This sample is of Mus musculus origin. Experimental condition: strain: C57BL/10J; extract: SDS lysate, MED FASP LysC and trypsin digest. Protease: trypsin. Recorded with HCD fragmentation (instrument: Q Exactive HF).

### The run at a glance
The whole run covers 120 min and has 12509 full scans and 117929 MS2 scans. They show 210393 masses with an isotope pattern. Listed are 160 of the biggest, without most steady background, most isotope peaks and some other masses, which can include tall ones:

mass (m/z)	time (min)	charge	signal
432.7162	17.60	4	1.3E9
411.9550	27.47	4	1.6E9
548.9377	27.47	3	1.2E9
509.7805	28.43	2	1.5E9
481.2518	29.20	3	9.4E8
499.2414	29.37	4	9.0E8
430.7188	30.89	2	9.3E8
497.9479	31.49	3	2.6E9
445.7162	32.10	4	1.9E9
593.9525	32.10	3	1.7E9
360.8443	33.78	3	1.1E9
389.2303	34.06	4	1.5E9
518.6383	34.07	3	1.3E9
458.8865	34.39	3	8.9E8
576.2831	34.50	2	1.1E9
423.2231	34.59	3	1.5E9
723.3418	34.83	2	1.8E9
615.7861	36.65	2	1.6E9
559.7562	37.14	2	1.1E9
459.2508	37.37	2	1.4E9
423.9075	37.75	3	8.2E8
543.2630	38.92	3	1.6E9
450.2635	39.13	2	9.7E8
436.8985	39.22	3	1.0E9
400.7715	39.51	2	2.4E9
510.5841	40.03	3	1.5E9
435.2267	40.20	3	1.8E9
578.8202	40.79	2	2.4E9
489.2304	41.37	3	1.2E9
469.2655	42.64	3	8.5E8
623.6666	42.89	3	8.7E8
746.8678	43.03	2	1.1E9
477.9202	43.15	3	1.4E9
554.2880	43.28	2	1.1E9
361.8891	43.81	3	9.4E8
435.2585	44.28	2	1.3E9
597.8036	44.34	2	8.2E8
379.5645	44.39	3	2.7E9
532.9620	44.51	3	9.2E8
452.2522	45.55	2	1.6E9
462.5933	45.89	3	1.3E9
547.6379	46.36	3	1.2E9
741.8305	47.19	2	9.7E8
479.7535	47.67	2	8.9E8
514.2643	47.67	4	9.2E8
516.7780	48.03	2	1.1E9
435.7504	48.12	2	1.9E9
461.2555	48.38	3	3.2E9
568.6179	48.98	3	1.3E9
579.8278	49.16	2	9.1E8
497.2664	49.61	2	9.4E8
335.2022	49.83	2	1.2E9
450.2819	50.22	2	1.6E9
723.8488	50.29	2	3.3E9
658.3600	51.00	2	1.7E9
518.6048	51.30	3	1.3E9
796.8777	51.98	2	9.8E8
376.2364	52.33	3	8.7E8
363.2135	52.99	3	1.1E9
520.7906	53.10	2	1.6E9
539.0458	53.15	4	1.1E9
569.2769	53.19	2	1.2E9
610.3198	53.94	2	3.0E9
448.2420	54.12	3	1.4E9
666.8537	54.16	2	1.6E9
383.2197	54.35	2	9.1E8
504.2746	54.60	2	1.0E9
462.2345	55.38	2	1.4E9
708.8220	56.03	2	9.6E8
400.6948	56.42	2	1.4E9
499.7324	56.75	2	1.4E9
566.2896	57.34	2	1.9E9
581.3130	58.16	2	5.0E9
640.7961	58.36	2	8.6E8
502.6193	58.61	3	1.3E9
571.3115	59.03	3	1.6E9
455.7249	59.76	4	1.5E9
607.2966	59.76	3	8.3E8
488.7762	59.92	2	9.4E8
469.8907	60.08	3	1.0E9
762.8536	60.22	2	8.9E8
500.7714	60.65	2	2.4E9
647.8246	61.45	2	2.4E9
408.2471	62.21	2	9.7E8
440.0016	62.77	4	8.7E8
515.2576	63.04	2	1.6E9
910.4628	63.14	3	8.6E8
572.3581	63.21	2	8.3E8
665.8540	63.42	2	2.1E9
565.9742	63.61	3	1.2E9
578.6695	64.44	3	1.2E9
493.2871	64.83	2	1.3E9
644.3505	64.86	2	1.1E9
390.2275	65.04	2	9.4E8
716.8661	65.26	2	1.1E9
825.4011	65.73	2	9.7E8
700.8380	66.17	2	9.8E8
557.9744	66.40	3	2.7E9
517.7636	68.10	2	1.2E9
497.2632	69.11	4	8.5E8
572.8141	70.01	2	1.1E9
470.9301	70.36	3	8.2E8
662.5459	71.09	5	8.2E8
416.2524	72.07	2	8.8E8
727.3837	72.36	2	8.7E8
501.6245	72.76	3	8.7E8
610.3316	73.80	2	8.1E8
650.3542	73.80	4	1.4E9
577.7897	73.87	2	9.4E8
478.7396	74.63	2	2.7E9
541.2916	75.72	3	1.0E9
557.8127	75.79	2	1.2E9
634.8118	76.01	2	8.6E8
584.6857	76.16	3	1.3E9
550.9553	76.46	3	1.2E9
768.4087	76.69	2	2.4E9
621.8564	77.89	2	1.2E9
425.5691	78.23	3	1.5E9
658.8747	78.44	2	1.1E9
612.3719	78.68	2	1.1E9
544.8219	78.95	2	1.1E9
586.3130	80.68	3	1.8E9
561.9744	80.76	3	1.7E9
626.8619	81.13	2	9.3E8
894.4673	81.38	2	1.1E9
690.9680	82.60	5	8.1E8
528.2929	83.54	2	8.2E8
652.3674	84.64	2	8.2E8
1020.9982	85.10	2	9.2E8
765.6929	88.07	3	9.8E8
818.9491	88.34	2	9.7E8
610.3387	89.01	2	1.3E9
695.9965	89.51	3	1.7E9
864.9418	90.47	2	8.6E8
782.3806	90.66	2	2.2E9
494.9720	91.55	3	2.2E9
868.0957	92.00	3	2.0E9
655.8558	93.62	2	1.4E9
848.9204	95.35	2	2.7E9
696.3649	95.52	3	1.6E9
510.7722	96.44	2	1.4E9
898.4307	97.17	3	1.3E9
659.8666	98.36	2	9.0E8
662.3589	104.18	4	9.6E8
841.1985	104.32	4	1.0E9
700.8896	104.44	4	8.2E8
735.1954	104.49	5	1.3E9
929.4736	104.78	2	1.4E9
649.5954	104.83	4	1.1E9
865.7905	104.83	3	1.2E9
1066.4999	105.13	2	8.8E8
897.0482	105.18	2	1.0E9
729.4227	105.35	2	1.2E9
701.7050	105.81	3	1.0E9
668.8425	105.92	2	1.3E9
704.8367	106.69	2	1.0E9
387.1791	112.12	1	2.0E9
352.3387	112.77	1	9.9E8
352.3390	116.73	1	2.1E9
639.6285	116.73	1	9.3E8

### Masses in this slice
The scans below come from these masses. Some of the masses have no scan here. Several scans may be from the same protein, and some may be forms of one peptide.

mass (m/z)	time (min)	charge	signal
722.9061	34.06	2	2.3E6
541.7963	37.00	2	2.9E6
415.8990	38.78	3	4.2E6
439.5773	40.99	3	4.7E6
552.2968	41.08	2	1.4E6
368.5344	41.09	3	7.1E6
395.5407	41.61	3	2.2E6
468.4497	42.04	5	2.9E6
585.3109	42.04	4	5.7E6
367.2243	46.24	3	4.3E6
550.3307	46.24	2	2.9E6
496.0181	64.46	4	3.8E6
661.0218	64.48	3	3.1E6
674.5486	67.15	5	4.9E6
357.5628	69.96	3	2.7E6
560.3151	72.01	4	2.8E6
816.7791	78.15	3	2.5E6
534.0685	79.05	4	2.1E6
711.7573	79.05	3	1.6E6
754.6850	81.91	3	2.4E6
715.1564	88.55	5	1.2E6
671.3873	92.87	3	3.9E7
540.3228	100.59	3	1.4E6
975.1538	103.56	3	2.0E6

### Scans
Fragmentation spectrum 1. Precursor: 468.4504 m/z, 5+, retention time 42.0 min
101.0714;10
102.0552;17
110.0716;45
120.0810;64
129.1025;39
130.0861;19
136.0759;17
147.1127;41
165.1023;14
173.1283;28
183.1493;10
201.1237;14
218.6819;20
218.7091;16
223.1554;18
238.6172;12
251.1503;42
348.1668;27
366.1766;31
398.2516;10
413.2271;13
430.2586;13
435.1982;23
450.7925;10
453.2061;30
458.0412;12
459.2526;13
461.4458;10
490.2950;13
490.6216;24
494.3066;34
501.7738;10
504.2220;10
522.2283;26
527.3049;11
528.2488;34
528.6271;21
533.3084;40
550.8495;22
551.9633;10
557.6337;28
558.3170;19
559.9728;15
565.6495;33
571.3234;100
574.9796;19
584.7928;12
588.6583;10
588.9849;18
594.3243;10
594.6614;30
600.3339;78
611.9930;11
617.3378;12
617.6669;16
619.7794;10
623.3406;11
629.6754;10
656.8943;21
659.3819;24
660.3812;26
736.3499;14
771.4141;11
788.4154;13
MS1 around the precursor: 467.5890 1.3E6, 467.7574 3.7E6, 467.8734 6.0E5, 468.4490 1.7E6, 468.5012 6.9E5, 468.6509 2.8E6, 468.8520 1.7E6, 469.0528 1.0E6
Fragment assignments:
  101.0714 immonium Q
  102.0552 immonium E
  110.0716 immonium H
  129.1025 y1-H2O
  130.0861 y1-NH3
  147.1127 y1
  173.1283 int IS-CO
  201.1237 int IS
  223.1554 a2
  251.1503 b2
  348.1668 b3-H2O
  366.1766 b3
  398.2516 int IQR
  435.1982 b4-H2O
  450.7925 y7++
  453.2061 b4
  490.2950 y12+++
  494.3066 y8++
  522.2283 b5-H2O
  533.3084 y13+++
  550.8495 y9++
  571.3234 y14+++
  600.3339 y15+++
  619.7794 b11++
  656.8943 y11++
Match: HLDSSSNERPDISSIQRRIK 0.99
Source protein: Cytosolic purine 5'-nucleotidase (Nt5c2, Q3V1L4)

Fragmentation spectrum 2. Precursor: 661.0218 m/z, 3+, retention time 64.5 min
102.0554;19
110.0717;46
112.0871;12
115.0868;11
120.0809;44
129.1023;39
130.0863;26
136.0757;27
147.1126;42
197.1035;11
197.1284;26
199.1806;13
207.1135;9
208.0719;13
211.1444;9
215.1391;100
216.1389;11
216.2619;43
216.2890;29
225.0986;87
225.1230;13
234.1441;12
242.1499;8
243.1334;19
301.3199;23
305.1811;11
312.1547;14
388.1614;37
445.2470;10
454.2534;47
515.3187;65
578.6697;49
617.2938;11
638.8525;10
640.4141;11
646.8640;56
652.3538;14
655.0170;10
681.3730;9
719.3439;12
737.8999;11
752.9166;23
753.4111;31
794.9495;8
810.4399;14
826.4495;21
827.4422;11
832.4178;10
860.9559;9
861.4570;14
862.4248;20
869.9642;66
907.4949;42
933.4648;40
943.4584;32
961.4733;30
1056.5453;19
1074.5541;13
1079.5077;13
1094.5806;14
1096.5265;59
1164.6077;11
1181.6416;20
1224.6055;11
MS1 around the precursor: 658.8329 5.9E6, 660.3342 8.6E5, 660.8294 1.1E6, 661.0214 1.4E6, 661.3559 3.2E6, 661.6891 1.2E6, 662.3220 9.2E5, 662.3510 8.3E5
Fragment assignments:
  102.0554 a1
  110.0717 immonium H
  112.0871 immonium R-NH3
  120.0809 immonium F
  129.1023 y1-H2O
  130.0863 y1-NH3
  147.1126 y1
  211.1444 int LP
  215.1391 a2
  225.1230 b2-H2O
  234.1441 y2
  243.1334 b2
  305.1811 y3
  312.1547 b3-H2O
  445.2470 y9-H2O++
  454.2534 y9++
  515.3187 y5
  655.0170 precursor-H2O+++
  752.9166 y15++
  810.4399 y8
  826.4495 y16++
  860.9559 y17-H2O++
  861.4570 y17-NH3++
  869.9642 y17++
  907.4949 y9
  943.4584 b9-H2O
  961.4733 b9
  1056.5453 b10-H2O
  1074.5541 b10
Match: ELSFGARAELPGTHPLASK 0.99
Source protein: Uridine 5'-monophosphate synthase (Umps, P13439)

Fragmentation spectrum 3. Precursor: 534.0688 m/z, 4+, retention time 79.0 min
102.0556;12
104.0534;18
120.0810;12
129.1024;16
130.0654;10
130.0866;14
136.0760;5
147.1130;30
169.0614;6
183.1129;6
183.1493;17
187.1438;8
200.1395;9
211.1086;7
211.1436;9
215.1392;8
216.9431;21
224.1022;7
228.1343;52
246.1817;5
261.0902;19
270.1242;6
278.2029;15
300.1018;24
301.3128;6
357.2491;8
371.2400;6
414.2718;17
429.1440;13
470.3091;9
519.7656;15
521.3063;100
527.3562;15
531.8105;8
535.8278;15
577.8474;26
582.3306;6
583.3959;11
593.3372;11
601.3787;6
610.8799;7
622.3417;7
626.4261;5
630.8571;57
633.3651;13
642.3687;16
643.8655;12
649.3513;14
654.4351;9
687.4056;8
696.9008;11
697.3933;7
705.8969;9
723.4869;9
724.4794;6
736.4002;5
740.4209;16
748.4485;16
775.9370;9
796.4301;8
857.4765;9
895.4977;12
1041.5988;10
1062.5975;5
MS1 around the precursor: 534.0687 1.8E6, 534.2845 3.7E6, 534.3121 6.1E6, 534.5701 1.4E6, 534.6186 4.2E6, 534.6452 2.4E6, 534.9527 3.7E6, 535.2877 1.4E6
Fragment assignments:
  129.1024 y1-H2O
  130.0866 y1-NH3
  147.1130 y1
  187.1438 a2
  215.1392 b2
  357.2491 y3
  371.2400 b3
  414.2718 y4
  470.3091 b4
  527.3562 y5
  583.3959 b5
  610.8799 y11++
  626.4261 y6
  649.3513 b12++
  654.4351 b6
  696.9008 y13++
  705.8969 b13++
  723.4869 y7
  740.4209 y14++
  775.9370 y15++
  895.4977 b9-H2O
Match: TLRVLASGDNNRIPVIGPLK 0.99
Source protein: Lysosomal phospholipase A and acyltransferase (Pla2g15, Q8VEB4)

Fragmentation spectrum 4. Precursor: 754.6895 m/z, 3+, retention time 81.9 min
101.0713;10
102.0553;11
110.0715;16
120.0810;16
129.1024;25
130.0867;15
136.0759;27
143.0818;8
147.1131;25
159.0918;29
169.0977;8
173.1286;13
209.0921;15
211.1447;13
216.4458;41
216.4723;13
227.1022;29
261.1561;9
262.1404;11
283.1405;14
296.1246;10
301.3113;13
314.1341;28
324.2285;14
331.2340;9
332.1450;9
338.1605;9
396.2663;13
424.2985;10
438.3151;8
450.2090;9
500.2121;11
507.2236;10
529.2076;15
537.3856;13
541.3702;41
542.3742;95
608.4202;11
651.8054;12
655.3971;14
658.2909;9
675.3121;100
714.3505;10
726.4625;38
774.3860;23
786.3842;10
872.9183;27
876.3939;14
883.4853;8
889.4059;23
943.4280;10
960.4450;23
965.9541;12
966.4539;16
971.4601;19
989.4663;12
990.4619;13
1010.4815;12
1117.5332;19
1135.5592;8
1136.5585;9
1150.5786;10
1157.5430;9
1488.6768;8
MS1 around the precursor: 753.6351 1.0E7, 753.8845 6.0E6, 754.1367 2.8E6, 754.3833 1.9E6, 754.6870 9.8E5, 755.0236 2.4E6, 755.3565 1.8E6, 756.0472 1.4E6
Fragment assignments:
  101.0713 immonium Q
  129.1024 y1-H2O
  130.0867 y1-NH3
  143.0818 int AA
  147.1131 y1
  159.0918 immonium W
  169.0977 int PA
  227.1022 b2-H2O
  262.1404 y2
  283.1405 int PAN
  314.1341 b3-H2O
  332.1450 b3
  338.1605 y6++
  500.2121 b4-H2O
  507.2236 y4
  529.2076 int PANMD
  651.8054 b11++
  658.2909 y6-NH3
  675.3121 y6
  774.3860 y7
  872.9183 y16++
  876.3939 b7
  889.4059 y8
  943.4280 y9-NH3
  960.4450 y9
  965.9541 y17++
  966.4539 y17++ 13C
  971.4601 b8-H2O
  989.4663 b8
  990.4619 b8 13C
  1117.5332 b9
  1488.6768 b13
Match: (ac)-TTSWSDRLQNAADVPANMDK 0.99
Source protein: Cytosolic purine 5'-nucleotidase (Nt5c2, Q3V1L4)

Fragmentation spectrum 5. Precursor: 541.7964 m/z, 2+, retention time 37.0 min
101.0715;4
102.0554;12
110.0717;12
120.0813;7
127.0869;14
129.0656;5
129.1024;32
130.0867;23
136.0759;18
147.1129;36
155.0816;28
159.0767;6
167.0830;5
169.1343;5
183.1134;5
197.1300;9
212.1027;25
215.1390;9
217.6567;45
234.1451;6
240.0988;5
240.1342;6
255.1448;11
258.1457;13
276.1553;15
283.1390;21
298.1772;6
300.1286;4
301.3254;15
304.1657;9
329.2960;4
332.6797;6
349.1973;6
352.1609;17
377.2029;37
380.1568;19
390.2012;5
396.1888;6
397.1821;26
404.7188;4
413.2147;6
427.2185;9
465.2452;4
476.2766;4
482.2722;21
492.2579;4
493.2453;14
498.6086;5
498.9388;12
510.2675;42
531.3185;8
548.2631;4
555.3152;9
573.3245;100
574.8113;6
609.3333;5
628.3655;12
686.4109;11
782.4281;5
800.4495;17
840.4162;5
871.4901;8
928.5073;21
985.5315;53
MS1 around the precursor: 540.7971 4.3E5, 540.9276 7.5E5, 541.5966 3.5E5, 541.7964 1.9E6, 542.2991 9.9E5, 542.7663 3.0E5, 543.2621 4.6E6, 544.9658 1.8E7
Fragment assignments:
  101.0715 int GA-CO
  102.0554 immonium E
  127.0869 a2
  129.0656 int GA
  129.1024 y1-H2O
  130.0867 y1-NH3
  147.1129 y1
  155.0816 b2
  169.1343 int PV-CO
  197.1300 int PV
  212.1027 b3
  255.1448 a4
  258.1457 y2-H2O
  276.1553 y2
  283.1390 b4
  298.1772 int PVT
  300.1286 int GGAN
  377.2029 y3
  380.1568 b5-NH3
  397.1821 b5
  427.2185 int PVTE
  476.2766 y4
  482.2722 a6
  492.2579 b6-H2O
  493.2453 b6-NH3
  510.2675 b6
  555.3152 y5-H2O
  573.3245 y5
  686.4109 y6
  800.4495 y7
  871.4901 y8
  928.5073 y9
  985.5315 y10
Match: PGGANIPVTEK 0.99
Source protein: E3 ubiquitin-protein ligase HECW2 (Hecw2, Q6I6G8)

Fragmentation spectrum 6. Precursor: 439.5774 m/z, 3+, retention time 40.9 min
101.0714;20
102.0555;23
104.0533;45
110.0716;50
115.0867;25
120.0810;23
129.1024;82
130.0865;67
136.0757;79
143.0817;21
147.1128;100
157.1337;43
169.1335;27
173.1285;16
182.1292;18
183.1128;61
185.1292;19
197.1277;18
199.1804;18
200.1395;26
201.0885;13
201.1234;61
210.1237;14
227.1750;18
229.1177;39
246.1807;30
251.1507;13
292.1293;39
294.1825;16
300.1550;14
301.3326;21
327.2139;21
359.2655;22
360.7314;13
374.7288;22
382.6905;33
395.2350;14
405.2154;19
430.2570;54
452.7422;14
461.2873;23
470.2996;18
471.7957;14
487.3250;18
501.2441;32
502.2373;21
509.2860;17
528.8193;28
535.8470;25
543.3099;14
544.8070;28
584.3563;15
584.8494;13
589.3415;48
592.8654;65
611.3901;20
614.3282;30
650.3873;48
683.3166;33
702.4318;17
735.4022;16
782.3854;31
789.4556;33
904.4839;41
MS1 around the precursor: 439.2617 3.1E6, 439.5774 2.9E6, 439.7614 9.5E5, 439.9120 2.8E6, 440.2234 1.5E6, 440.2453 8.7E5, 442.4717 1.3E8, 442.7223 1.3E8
Fragment assignments:
  101.0714 immonium Q
  102.0555 immonium E
  129.1024 y1-H2O
  130.0865 y1-NH3
  147.1128 y1
  200.1395 y2-H2O
  201.1234 a2
  229.1177 b2
  300.1550 b3
  395.2350 y7++
  452.7422 y8++
  461.2873 y4
  509.2860 y9++
  544.8070 y10++
  589.3415 y5
  702.4318 y6
  789.4556 y7
  904.4839 y8
Match: VEALDSLQSRAK 0.99
Source protein: Mitofusin-2 (Mfn2, Q80U63)

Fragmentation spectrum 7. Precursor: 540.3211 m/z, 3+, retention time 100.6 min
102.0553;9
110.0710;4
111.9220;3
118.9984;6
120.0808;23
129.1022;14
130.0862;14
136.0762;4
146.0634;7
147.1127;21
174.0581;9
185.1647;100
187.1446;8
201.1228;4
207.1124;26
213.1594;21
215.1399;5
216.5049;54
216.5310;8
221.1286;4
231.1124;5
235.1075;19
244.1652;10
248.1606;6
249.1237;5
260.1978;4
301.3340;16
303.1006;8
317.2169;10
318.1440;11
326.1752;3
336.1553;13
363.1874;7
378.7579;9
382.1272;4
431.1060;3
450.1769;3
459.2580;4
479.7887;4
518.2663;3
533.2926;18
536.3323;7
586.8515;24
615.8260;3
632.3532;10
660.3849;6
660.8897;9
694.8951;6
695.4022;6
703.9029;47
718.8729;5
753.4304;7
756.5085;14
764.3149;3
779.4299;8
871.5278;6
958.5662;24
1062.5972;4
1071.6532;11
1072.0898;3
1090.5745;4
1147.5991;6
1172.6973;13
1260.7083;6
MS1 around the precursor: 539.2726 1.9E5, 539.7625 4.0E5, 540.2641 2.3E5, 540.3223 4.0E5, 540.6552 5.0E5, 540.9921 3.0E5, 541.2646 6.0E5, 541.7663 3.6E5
Fragment assignments:
  120.0808 immonium F
  129.1022 y1-H2O
  130.0862 y1-NH3
  147.1127 y1
  185.1647 a2
  187.1446 int TL-CO
  201.1228 int LS
  207.1124 int SF-CO
  213.1594 b2
  215.1399 int TL
  221.1286 int FT-CO
  231.1124 int FT-H2O
  235.1075 int SF
  244.1652 y5++
  249.1237 int FT
  260.1978 y2
  317.2169 y3
  318.1440 int SFT-H2O
  336.1553 int SFT
  378.7579 y7++
  479.7887 y9++
  536.3323 y10++
  586.8515 y11++
  660.3849 y12++
  660.8897 y12++ 13C
  694.8951 y13-H2O++
  695.4022 y13-H2O++ 13C
  703.9029 y13++
  753.4304 y14++
  756.5085 y7
  871.5278 y8
  958.5662 y9
  1071.6532 y10
  1172.6973 y11
Match: LVSFTLSDLRAVGLK 0.99
Source protein: E3 ubiquitin-protein ligase HECW2 (Hecw2, Q6I6G8)

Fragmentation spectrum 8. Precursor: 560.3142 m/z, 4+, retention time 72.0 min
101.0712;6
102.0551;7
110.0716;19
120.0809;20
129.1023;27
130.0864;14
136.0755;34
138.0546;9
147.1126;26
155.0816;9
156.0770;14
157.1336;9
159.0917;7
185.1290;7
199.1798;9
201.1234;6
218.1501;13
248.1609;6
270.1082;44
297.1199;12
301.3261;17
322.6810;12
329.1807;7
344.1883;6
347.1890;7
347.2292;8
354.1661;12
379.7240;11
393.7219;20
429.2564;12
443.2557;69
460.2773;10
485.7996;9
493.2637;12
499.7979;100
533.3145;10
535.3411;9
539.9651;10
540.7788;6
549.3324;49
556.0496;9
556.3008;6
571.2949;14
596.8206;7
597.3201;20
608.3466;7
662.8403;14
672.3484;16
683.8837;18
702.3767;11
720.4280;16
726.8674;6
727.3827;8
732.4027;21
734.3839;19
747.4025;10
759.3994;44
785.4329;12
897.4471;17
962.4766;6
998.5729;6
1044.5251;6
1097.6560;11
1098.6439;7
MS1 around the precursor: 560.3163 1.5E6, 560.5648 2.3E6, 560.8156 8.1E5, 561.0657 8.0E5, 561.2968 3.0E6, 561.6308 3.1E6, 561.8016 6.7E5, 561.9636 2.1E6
Fragment assignments:
  101.0712 immonium Q
  102.0551 immonium E
  110.0716 immonium H
  129.1023 y1-H2O
  130.0864 y1-NH3
  147.1126 y1
  155.0816 int PG
  201.1234 y2-NH3
  218.1501 y2
  270.1082 int PGD
  329.1807 y3-H2O
  344.1883 b6++
  347.1890 y3
  393.7219 b7++
  443.2557 b8++
  460.2773 y4
  493.2637 b4
  499.7979 b9++
  549.3324 b10++
  571.2949 y11++
  683.8837 b13++
  702.3767 y6
  759.3994 y7
  1044.5251 y10
  1097.6560 b10
Match: AQRHPPVVLVPGDLGNQLEAK 0.99
Source protein: Lysosomal phospholipase A and acyltransferase (Pla2g15, Q8VEB4)

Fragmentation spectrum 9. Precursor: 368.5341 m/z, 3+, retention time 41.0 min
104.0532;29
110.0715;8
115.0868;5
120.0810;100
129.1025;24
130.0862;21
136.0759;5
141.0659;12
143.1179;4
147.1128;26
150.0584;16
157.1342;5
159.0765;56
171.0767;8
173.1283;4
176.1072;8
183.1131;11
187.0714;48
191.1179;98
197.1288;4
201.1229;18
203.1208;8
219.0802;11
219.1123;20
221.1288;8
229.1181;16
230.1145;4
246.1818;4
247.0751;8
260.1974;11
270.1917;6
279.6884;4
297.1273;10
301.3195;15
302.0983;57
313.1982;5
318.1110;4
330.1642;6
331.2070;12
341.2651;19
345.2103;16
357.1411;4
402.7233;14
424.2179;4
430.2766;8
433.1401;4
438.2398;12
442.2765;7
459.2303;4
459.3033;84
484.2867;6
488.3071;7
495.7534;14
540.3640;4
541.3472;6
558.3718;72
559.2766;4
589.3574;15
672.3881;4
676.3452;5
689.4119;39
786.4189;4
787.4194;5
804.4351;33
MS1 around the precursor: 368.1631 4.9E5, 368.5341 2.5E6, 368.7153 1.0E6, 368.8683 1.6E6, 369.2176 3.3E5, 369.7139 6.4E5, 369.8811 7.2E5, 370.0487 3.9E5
Fragment assignments:
  104.0532 immonium M
  129.1025 y1-H2O
  130.0862 y1-NH3
  147.1128 y1
  201.1229 a2
  229.1181 b2
  246.1818 y2
  279.6884 y5++
  302.0983 int DAD
  313.1982 int VGR
  318.1110 int ADM
  345.2103 y6++
  402.7233 y7++
  433.1401 int DADM
  438.2398 y8++
  442.2765 y4-NH3
  459.3033 y4
  495.7534 y9++
  541.3472 y5-NH3
  558.3718 y5
  672.3881 y6-NH3
  689.4119 y6
  787.4194 y7-NH3
  804.4351 y7
Match: IDADMVGRVK 0.99
Source protein: Uridine 5'-monophosphate synthase (Umps, P13439)

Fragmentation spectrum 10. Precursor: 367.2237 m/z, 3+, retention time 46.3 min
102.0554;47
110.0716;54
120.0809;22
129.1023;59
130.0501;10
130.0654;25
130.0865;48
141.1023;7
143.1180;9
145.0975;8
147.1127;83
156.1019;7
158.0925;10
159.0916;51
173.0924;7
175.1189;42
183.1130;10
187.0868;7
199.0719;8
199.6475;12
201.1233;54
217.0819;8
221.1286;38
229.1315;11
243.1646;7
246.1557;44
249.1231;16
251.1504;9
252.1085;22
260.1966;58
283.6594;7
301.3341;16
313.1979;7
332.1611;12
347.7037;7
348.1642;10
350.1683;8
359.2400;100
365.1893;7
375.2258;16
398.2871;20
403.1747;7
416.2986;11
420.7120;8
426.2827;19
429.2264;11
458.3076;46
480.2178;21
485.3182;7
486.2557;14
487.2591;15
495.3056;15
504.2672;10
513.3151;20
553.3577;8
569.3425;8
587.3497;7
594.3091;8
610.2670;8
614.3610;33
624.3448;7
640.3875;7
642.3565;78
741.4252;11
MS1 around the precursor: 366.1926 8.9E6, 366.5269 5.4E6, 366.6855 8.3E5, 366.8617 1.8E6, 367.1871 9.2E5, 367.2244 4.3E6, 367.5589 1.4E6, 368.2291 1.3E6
Fragment assignments:
  102.0554 immonium E
  120.0809 b2-NH3++
  158.0925 y1-NH3
  175.1189 y1
  229.1315 y2-NH3
  246.1557 y2
  313.1979 b3
  359.2400 y3
  398.2871 a4
  426.2827 b4
  458.3076 y4
  485.3182 a5
  495.3056 b5-H2O
  513.3151 b5
  569.3425 y5-H2O
  587.3497 y5
  614.3610 a6
  624.3448 b6-H2O
  642.3565 b6
  741.4252 b7
Match: VRGISEVLAR 0.99
Source protein: Mitofusin-2 (Mfn2, Q80U63)
Further peaks fit a co-eluting peptide: TFTAWCNSHLRK (4+), giving y1 147.1127, b2 249.1231, b3 350.1683, y3 416.2986, y4 553.3577, y5 640.3875

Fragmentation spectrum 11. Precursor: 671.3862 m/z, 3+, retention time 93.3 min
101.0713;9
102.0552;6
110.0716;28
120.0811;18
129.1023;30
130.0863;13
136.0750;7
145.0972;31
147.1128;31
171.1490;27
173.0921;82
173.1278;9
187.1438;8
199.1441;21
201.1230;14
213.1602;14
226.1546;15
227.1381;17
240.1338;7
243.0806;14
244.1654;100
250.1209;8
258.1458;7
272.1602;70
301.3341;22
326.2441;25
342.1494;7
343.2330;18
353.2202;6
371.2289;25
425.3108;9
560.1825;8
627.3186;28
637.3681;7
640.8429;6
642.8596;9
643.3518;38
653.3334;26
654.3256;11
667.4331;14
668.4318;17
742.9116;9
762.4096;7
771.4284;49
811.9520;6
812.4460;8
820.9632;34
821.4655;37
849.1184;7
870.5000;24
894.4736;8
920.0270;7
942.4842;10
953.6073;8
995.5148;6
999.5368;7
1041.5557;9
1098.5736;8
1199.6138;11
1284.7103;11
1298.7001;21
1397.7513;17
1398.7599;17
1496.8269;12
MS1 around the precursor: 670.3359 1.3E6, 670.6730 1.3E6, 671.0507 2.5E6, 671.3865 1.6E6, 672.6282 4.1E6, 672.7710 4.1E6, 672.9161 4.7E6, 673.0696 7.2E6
Fragment assignments:
  102.0552 immonium E
  129.1023 y1-H2O
  130.0863 y1-NH3
  145.0972 a2
  147.1128 y1
  171.1490 int VV-CO
  173.0921 b2
  173.1278 int TV-CO
  199.1441 int VV
  201.1230 int TV
  226.1546 y2-H2O
  227.1381 y2-NH3
  240.1338 int VGT-H2O
  244.1654 y2
  258.1458 int VGT
  272.1602 b3
  343.2330 y3
  353.2202 b4-H2O
  371.2289 b4
  637.3681 y18+++
  642.8596 y11++
  742.9116 y13++
  771.4284 y14++
  811.9520 y15-H2O++
  812.4460 y15-NH3++
  820.9632 y15++
  821.4655 y15++ 13C
  870.5000 y16++
  920.0270 y17++
  953.6073 y8
  1284.7103 y11
Match: TAVVVGTVTDDVRILEVPK picked at isotope +1 0.90
Source protein: Large ribosomal subunit protein eL18 (Rpl18, P35980)

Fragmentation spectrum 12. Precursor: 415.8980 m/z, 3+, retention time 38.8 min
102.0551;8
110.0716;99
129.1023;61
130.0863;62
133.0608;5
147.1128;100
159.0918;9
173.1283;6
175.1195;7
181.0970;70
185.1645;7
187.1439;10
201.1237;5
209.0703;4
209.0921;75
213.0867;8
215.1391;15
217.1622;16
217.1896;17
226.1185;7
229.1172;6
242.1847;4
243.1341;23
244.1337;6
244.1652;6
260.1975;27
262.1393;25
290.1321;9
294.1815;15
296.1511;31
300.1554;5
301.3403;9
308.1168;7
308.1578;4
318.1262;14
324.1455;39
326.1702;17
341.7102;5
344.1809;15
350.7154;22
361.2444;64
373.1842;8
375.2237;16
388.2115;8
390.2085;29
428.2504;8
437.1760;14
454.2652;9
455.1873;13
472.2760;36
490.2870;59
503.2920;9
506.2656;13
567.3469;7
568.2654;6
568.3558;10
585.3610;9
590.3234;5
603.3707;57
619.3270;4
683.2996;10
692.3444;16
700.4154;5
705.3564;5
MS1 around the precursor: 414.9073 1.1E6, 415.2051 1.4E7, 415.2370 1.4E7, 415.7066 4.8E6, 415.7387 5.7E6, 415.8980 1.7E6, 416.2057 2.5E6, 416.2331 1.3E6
Fragment assignments: no assignments
Match: no peptide assigned

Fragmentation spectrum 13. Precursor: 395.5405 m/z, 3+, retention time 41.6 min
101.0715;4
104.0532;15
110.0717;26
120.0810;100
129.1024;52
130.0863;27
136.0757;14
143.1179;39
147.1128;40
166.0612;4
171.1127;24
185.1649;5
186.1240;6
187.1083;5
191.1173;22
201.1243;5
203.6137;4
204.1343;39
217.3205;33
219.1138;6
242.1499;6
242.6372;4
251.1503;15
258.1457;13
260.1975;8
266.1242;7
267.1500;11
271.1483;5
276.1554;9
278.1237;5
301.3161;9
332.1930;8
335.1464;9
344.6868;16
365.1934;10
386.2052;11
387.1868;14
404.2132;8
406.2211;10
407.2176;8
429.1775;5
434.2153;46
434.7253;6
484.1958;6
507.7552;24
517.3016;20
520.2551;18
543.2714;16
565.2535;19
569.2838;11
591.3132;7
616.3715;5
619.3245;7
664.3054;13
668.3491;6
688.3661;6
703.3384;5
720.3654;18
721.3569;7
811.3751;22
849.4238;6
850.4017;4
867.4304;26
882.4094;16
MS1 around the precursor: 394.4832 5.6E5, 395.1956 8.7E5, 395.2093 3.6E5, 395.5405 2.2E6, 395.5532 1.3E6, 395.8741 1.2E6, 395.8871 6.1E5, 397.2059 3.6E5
Fragment assignments:
  120.0810 immonium F
  129.1024 y1-H2O
  130.0863 y1-NH3
  143.1179 a2
  147.1128 y1
  171.1127 b2
  186.1240 y2-H2O
  187.1083 y2-NH3
  191.1173 int AF-CO
  204.1343 y2
  219.1138 int AF
  434.2153 y8++
  507.7552 y9++
  543.2714 y10++
  703.3384 y7-NH3
  720.3654 y7
  849.4238 b8-NH3
  850.4017 y8-NH3
  867.4304 y8
Match: VAFFGRTSN(deam)GK 0.90
Source protein: Mitofusin-2 (Mfn2, Q80U63)

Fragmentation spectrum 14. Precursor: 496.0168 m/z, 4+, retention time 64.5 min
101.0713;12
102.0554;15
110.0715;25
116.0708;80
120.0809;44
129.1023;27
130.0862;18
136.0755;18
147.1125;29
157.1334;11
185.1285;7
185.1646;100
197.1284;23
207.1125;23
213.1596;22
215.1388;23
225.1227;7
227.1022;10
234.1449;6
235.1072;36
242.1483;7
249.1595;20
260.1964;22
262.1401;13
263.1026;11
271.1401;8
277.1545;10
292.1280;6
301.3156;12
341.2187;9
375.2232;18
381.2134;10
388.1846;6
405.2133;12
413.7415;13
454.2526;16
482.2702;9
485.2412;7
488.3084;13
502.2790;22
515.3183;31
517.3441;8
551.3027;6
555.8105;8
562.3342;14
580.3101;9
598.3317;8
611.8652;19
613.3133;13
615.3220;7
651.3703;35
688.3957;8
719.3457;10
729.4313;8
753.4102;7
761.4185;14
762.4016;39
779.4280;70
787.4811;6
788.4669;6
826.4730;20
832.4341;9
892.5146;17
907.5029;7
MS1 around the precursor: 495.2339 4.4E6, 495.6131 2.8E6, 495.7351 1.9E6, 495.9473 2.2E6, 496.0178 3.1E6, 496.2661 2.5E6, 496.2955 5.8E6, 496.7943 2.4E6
The same neutral mass as scan 2, in a different charge state and at about the same time. Recurring here: that scan's y1, y2, y5, y9 and y9++.
Fragment assignments:
  102.0554 a1
  110.0715 immonium H
  120.0809 immonium F
  129.1023 y1-H2O
  130.0862 y1-NH3
  147.1125 y1
  215.1388 a2
  225.1227 b2-H2O
  234.1449 y2
  249.1595 y5-H2O++
  292.1280 int SFG
  405.2133 int LSFG
  454.2526 y9++
  502.2790 y15+++
  515.3183 y5
  551.3027 y16+++
  580.3101 y17+++
  832.4341 b8
  907.5029 y9
Match: ELSFGARAELPGTHPLASK 0.90
Source protein: Uridine 5'-monophosphate synthase (Umps, P13439)
Further peaks fit a co-eluting peptide: VIQYLLDK (2+), giving b2 213.1596, y2 262.1401, b3 341.2187, y3 375.2232, y4 488.3084, y5 651.3703, y6 779.4280, y7 892.5146

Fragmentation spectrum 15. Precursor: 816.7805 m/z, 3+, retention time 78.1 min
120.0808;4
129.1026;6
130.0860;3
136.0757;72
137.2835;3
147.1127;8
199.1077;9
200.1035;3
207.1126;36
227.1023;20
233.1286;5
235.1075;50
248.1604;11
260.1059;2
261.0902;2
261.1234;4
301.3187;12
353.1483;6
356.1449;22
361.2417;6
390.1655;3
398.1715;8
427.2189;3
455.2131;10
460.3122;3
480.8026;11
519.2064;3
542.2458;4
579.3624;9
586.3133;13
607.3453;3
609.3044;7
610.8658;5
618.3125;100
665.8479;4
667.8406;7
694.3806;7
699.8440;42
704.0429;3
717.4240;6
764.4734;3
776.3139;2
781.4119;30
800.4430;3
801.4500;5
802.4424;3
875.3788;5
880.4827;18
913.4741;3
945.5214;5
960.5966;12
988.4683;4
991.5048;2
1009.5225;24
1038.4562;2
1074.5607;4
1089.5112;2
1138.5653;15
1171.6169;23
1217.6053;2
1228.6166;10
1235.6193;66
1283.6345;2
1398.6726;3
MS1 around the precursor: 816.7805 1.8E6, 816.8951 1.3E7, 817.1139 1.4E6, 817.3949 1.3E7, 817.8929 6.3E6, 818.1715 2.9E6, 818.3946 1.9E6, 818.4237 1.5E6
Fragment assignments:
  136.0757 immonium Y
  480.8026 y9++
  579.3624 y5
  610.8658 y11++
  764.4734 y7
  781.4119 b7-NH3
  913.4741 b8
  960.5966 y9
  1228.6166 b11
Match: GERQTIIDTVDPYPVGKPPLPR 0.60
Source protein: Rap guanine nucleotide exchange factor 2 (Rapgef2, A0A0A6YWG7), if the peptide is right

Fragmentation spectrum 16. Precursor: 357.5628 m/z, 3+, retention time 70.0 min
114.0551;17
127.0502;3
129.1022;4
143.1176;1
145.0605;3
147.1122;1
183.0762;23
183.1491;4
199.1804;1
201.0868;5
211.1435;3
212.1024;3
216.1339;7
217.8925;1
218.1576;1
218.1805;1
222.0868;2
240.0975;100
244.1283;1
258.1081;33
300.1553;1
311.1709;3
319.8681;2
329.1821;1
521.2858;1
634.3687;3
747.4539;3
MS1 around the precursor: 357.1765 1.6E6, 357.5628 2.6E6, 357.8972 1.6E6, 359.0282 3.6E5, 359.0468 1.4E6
Fragment assignments:
  129.1022 y1-H2O
  147.1122 y1
  183.1491 a2
  211.1435 b2
  319.8681 y8+++
  521.2858 y4
  634.3687 y5
  747.4539 y6
Match: LPLLLSRMK 0.90
Source protein: Cytosolic purine 5'-nucleotidase (Nt5c2, Q3V1L4)

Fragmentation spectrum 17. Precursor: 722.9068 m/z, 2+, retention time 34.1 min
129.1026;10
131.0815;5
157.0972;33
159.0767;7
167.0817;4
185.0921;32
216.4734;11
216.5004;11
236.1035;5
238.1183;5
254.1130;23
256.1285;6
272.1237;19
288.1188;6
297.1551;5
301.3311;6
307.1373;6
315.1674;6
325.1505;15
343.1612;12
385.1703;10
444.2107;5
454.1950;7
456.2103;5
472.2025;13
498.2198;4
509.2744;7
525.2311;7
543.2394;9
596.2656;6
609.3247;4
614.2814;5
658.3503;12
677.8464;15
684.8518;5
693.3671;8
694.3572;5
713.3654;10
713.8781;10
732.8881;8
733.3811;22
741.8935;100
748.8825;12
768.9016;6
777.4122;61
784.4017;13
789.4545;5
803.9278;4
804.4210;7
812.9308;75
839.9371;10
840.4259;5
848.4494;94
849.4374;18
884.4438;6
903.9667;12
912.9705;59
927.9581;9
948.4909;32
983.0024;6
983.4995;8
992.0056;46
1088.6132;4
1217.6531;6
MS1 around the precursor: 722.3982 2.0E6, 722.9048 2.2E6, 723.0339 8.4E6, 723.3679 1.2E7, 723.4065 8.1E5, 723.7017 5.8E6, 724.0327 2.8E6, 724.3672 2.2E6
Fragment assignments:
  129.1026 y1-H2O
  609.3247 y11++
  789.4545 y7
  1088.6132 y10
  1217.6531 y11
Match: KVEALDSLQSRAK 0.90
Source protein: Mitofusin-2 (Mfn2, Q80U63)
Further peaks fit a co-eluting peptide: SPSAEAAAPPPGPRTRDNFTK (3+), giving b2 185.0921, b3 272.1237, b4 343.1612, b5 472.2025, y4 509.2744, b6 543.2394, b7 614.2814

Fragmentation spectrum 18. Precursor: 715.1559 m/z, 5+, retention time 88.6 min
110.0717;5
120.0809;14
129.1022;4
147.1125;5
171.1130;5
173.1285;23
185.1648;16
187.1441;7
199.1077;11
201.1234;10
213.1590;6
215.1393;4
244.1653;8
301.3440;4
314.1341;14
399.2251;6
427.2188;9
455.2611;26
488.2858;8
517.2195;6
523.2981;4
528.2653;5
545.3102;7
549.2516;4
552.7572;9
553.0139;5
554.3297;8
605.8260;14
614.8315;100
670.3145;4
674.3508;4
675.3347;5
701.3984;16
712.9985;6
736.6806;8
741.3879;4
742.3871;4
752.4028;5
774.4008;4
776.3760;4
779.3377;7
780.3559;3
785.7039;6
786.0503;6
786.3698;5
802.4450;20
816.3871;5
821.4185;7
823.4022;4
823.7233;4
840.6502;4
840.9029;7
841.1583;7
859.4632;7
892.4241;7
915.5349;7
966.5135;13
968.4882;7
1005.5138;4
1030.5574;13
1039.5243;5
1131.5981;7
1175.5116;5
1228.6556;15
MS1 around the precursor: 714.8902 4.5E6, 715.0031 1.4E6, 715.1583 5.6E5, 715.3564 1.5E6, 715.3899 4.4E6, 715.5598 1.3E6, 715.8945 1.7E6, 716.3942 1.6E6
Fragment assignments:
  110.0717 immonium H
  120.0809 immonium F
  129.1022 y1-H2O
  147.1125 y1
  185.1648 a2
  213.1590 b2
  549.2516 y5
  779.3377 y7
  892.4241 y8
  1005.5138 y9
Match: VLPSGIGHTTNCFLRVGGTDGHEAFLLTEGSEEK 0.60
Source protein: Mitofusin-2 (Mfn2, Q80U63), if the peptide is right
Further peaks fit a co-eluting peptide: SLPTDLTFVPNPK (2+), giving b2 201.1234, y2 244.1653, b4 399.2251, y4 455.2611, y5 554.3297, y6 701.3984, y7 802.4450, y9 1030.5574, y10 1131.5981, y11 1228.6556

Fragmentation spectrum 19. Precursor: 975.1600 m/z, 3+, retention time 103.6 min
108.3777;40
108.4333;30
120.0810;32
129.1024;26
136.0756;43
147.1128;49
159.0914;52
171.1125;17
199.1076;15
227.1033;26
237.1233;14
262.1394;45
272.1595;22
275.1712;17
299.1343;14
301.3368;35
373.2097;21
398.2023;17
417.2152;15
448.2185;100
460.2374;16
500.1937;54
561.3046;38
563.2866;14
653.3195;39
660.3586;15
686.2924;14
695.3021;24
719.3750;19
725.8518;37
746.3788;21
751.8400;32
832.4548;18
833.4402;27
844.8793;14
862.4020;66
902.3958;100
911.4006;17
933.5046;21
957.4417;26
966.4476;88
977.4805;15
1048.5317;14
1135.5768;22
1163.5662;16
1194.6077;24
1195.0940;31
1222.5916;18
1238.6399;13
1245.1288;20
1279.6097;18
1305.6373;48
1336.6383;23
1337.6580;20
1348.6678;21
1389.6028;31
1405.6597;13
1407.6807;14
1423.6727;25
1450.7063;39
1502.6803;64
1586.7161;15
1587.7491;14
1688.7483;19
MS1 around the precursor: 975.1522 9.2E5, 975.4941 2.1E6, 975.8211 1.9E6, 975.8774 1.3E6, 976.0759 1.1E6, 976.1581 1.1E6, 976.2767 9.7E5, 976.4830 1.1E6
Fragment assignments:
  129.1024 y1-H2O
  136.0756 immonium Y
  147.1128 y1
  171.1125 b2
  272.1595 b3
  275.1712 y3
  417.2152 b4-H2O
  563.2866 b11++
  660.3586 b13-H2O++
  719.3750 y7
  832.4548 y8
  933.5046 y9
  1048.5317 y10
  1135.5768 y11
  1194.6077 y24++
  1222.5916 y12
  1238.6399 b12
  1245.1288 y25++
  1279.6097 y13
  1336.6383 y14
  1423.6727 y15
  1586.7161 y16
Match: IGTYTGPLQHGIVYSGGSSDTICDLLGAK 0.90
Source protein: Cytosolic purine 5'-nucleotidase (Nt5c2, Q3V1L4)

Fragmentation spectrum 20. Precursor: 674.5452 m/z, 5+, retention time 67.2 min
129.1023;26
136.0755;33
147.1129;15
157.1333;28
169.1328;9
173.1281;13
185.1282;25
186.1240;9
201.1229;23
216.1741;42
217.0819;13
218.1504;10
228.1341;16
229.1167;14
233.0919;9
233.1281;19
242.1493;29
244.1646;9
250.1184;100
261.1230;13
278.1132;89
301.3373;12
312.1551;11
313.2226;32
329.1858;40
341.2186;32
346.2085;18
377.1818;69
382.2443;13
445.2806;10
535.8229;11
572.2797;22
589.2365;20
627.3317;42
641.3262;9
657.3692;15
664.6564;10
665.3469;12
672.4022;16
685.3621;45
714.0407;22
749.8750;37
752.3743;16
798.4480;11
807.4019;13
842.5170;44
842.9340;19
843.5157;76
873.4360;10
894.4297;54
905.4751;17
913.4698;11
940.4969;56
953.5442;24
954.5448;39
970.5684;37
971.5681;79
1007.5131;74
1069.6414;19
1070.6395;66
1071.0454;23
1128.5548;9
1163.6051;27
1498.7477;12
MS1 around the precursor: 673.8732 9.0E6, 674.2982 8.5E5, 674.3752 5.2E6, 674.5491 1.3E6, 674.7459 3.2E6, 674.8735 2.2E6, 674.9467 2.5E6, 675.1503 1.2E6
Fragment assignments: no assignments
Match: unidentified

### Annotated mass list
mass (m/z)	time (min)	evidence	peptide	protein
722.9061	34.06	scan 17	KVEALDSLQSRAK	Mfn2
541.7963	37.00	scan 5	PGGANIPVTEK	Hecw2
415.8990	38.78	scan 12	unknown	-
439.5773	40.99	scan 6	VEALDSLQSRAK	Mfn2
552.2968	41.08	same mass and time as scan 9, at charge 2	IDADMVGRVK	Umps
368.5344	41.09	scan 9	IDADMVGRVK	Umps
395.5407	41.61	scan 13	VAFFGRTSN(deam)GK	Mfn2
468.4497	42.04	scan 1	HLDSSSNERPDISSIQRRIK	Nt5c2
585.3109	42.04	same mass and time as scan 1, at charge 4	HLDSSSNERPDISSIQRRIK	Nt5c2
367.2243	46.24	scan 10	VRGISEVLAR	Mfn2
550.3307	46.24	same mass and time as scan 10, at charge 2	VRGISEVLAR	Mfn2
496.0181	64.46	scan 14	ELSFGARAELPGTHPLASK	Umps
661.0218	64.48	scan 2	ELSFGARAELPGTHPLASK	Umps
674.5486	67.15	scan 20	unknown	-
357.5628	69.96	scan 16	LPLLLSRMK	Nt5c2
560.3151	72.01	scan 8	AQRHPPVVLVPGDLGNQLEAK	Pla2g15
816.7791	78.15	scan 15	GERQTIIDTVDPYPVGKPPLPR (uncertain)	Rapgef2, if the peptide is right
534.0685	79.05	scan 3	TLRVLASGDNNRIPVIGPLK	Pla2g15
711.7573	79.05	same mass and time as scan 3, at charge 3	TLRVLASGDNNRIPVIGPLK	Pla2g15
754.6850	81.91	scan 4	(ac)-TTSWSDRLQNAADVPANMDK	Nt5c2
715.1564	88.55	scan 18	VLPSGIGHTTNCFLRVGGTDGHEAFLLTEGSEEK (uncertain)	Mfn2, if the peptide is right
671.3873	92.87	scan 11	TAVVVGTVTDDVRILEVPK picked at isotope +1	Rpl18
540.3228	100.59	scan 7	LVSFTLSDLRAVGLK	Hecw2
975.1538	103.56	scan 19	IGTYTGPLQHGIVYSGGSSDTICDLLGAK	Nt5c2

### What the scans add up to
- Scans 1, 4, 16 and 19: 4 peptides of Cytosolic purine 5'-nucleotidase (Nt5c2, Q3V1L4). These scans cover residues 2-21, 232-240, 314-342 and 405-424 of its 560 residues.
- Scans 2, 9 and 14: 2 peptides of Uridine 5'-monophosphate synthase (Umps, P13439). These scans cover residues 189-198 and 224-242 of its 481 residues.
- Scans 3 and 8: 2 peptides of Lysosomal phospholipase A and acyltransferase (Pla2g15, Q8VEB4). These scans cover residues 34-54 and 236-255 of its 412 residues.
- Scans 5 and 7: 2 peptides of E3 ubiquitin-protein ligase HECW2 (Hecw2, Q6I6G8). These scans cover residues 184-198 and 1396-1406 of its 1578 residues.
- Scans 6, 10, 13 and 17: 4 peptides of Mitofusin-2 (Mfn2, Q80U63). These scans cover residues 85-94, 99-109 and 720-732 of its 757 residues. Scan 18 may belong here too.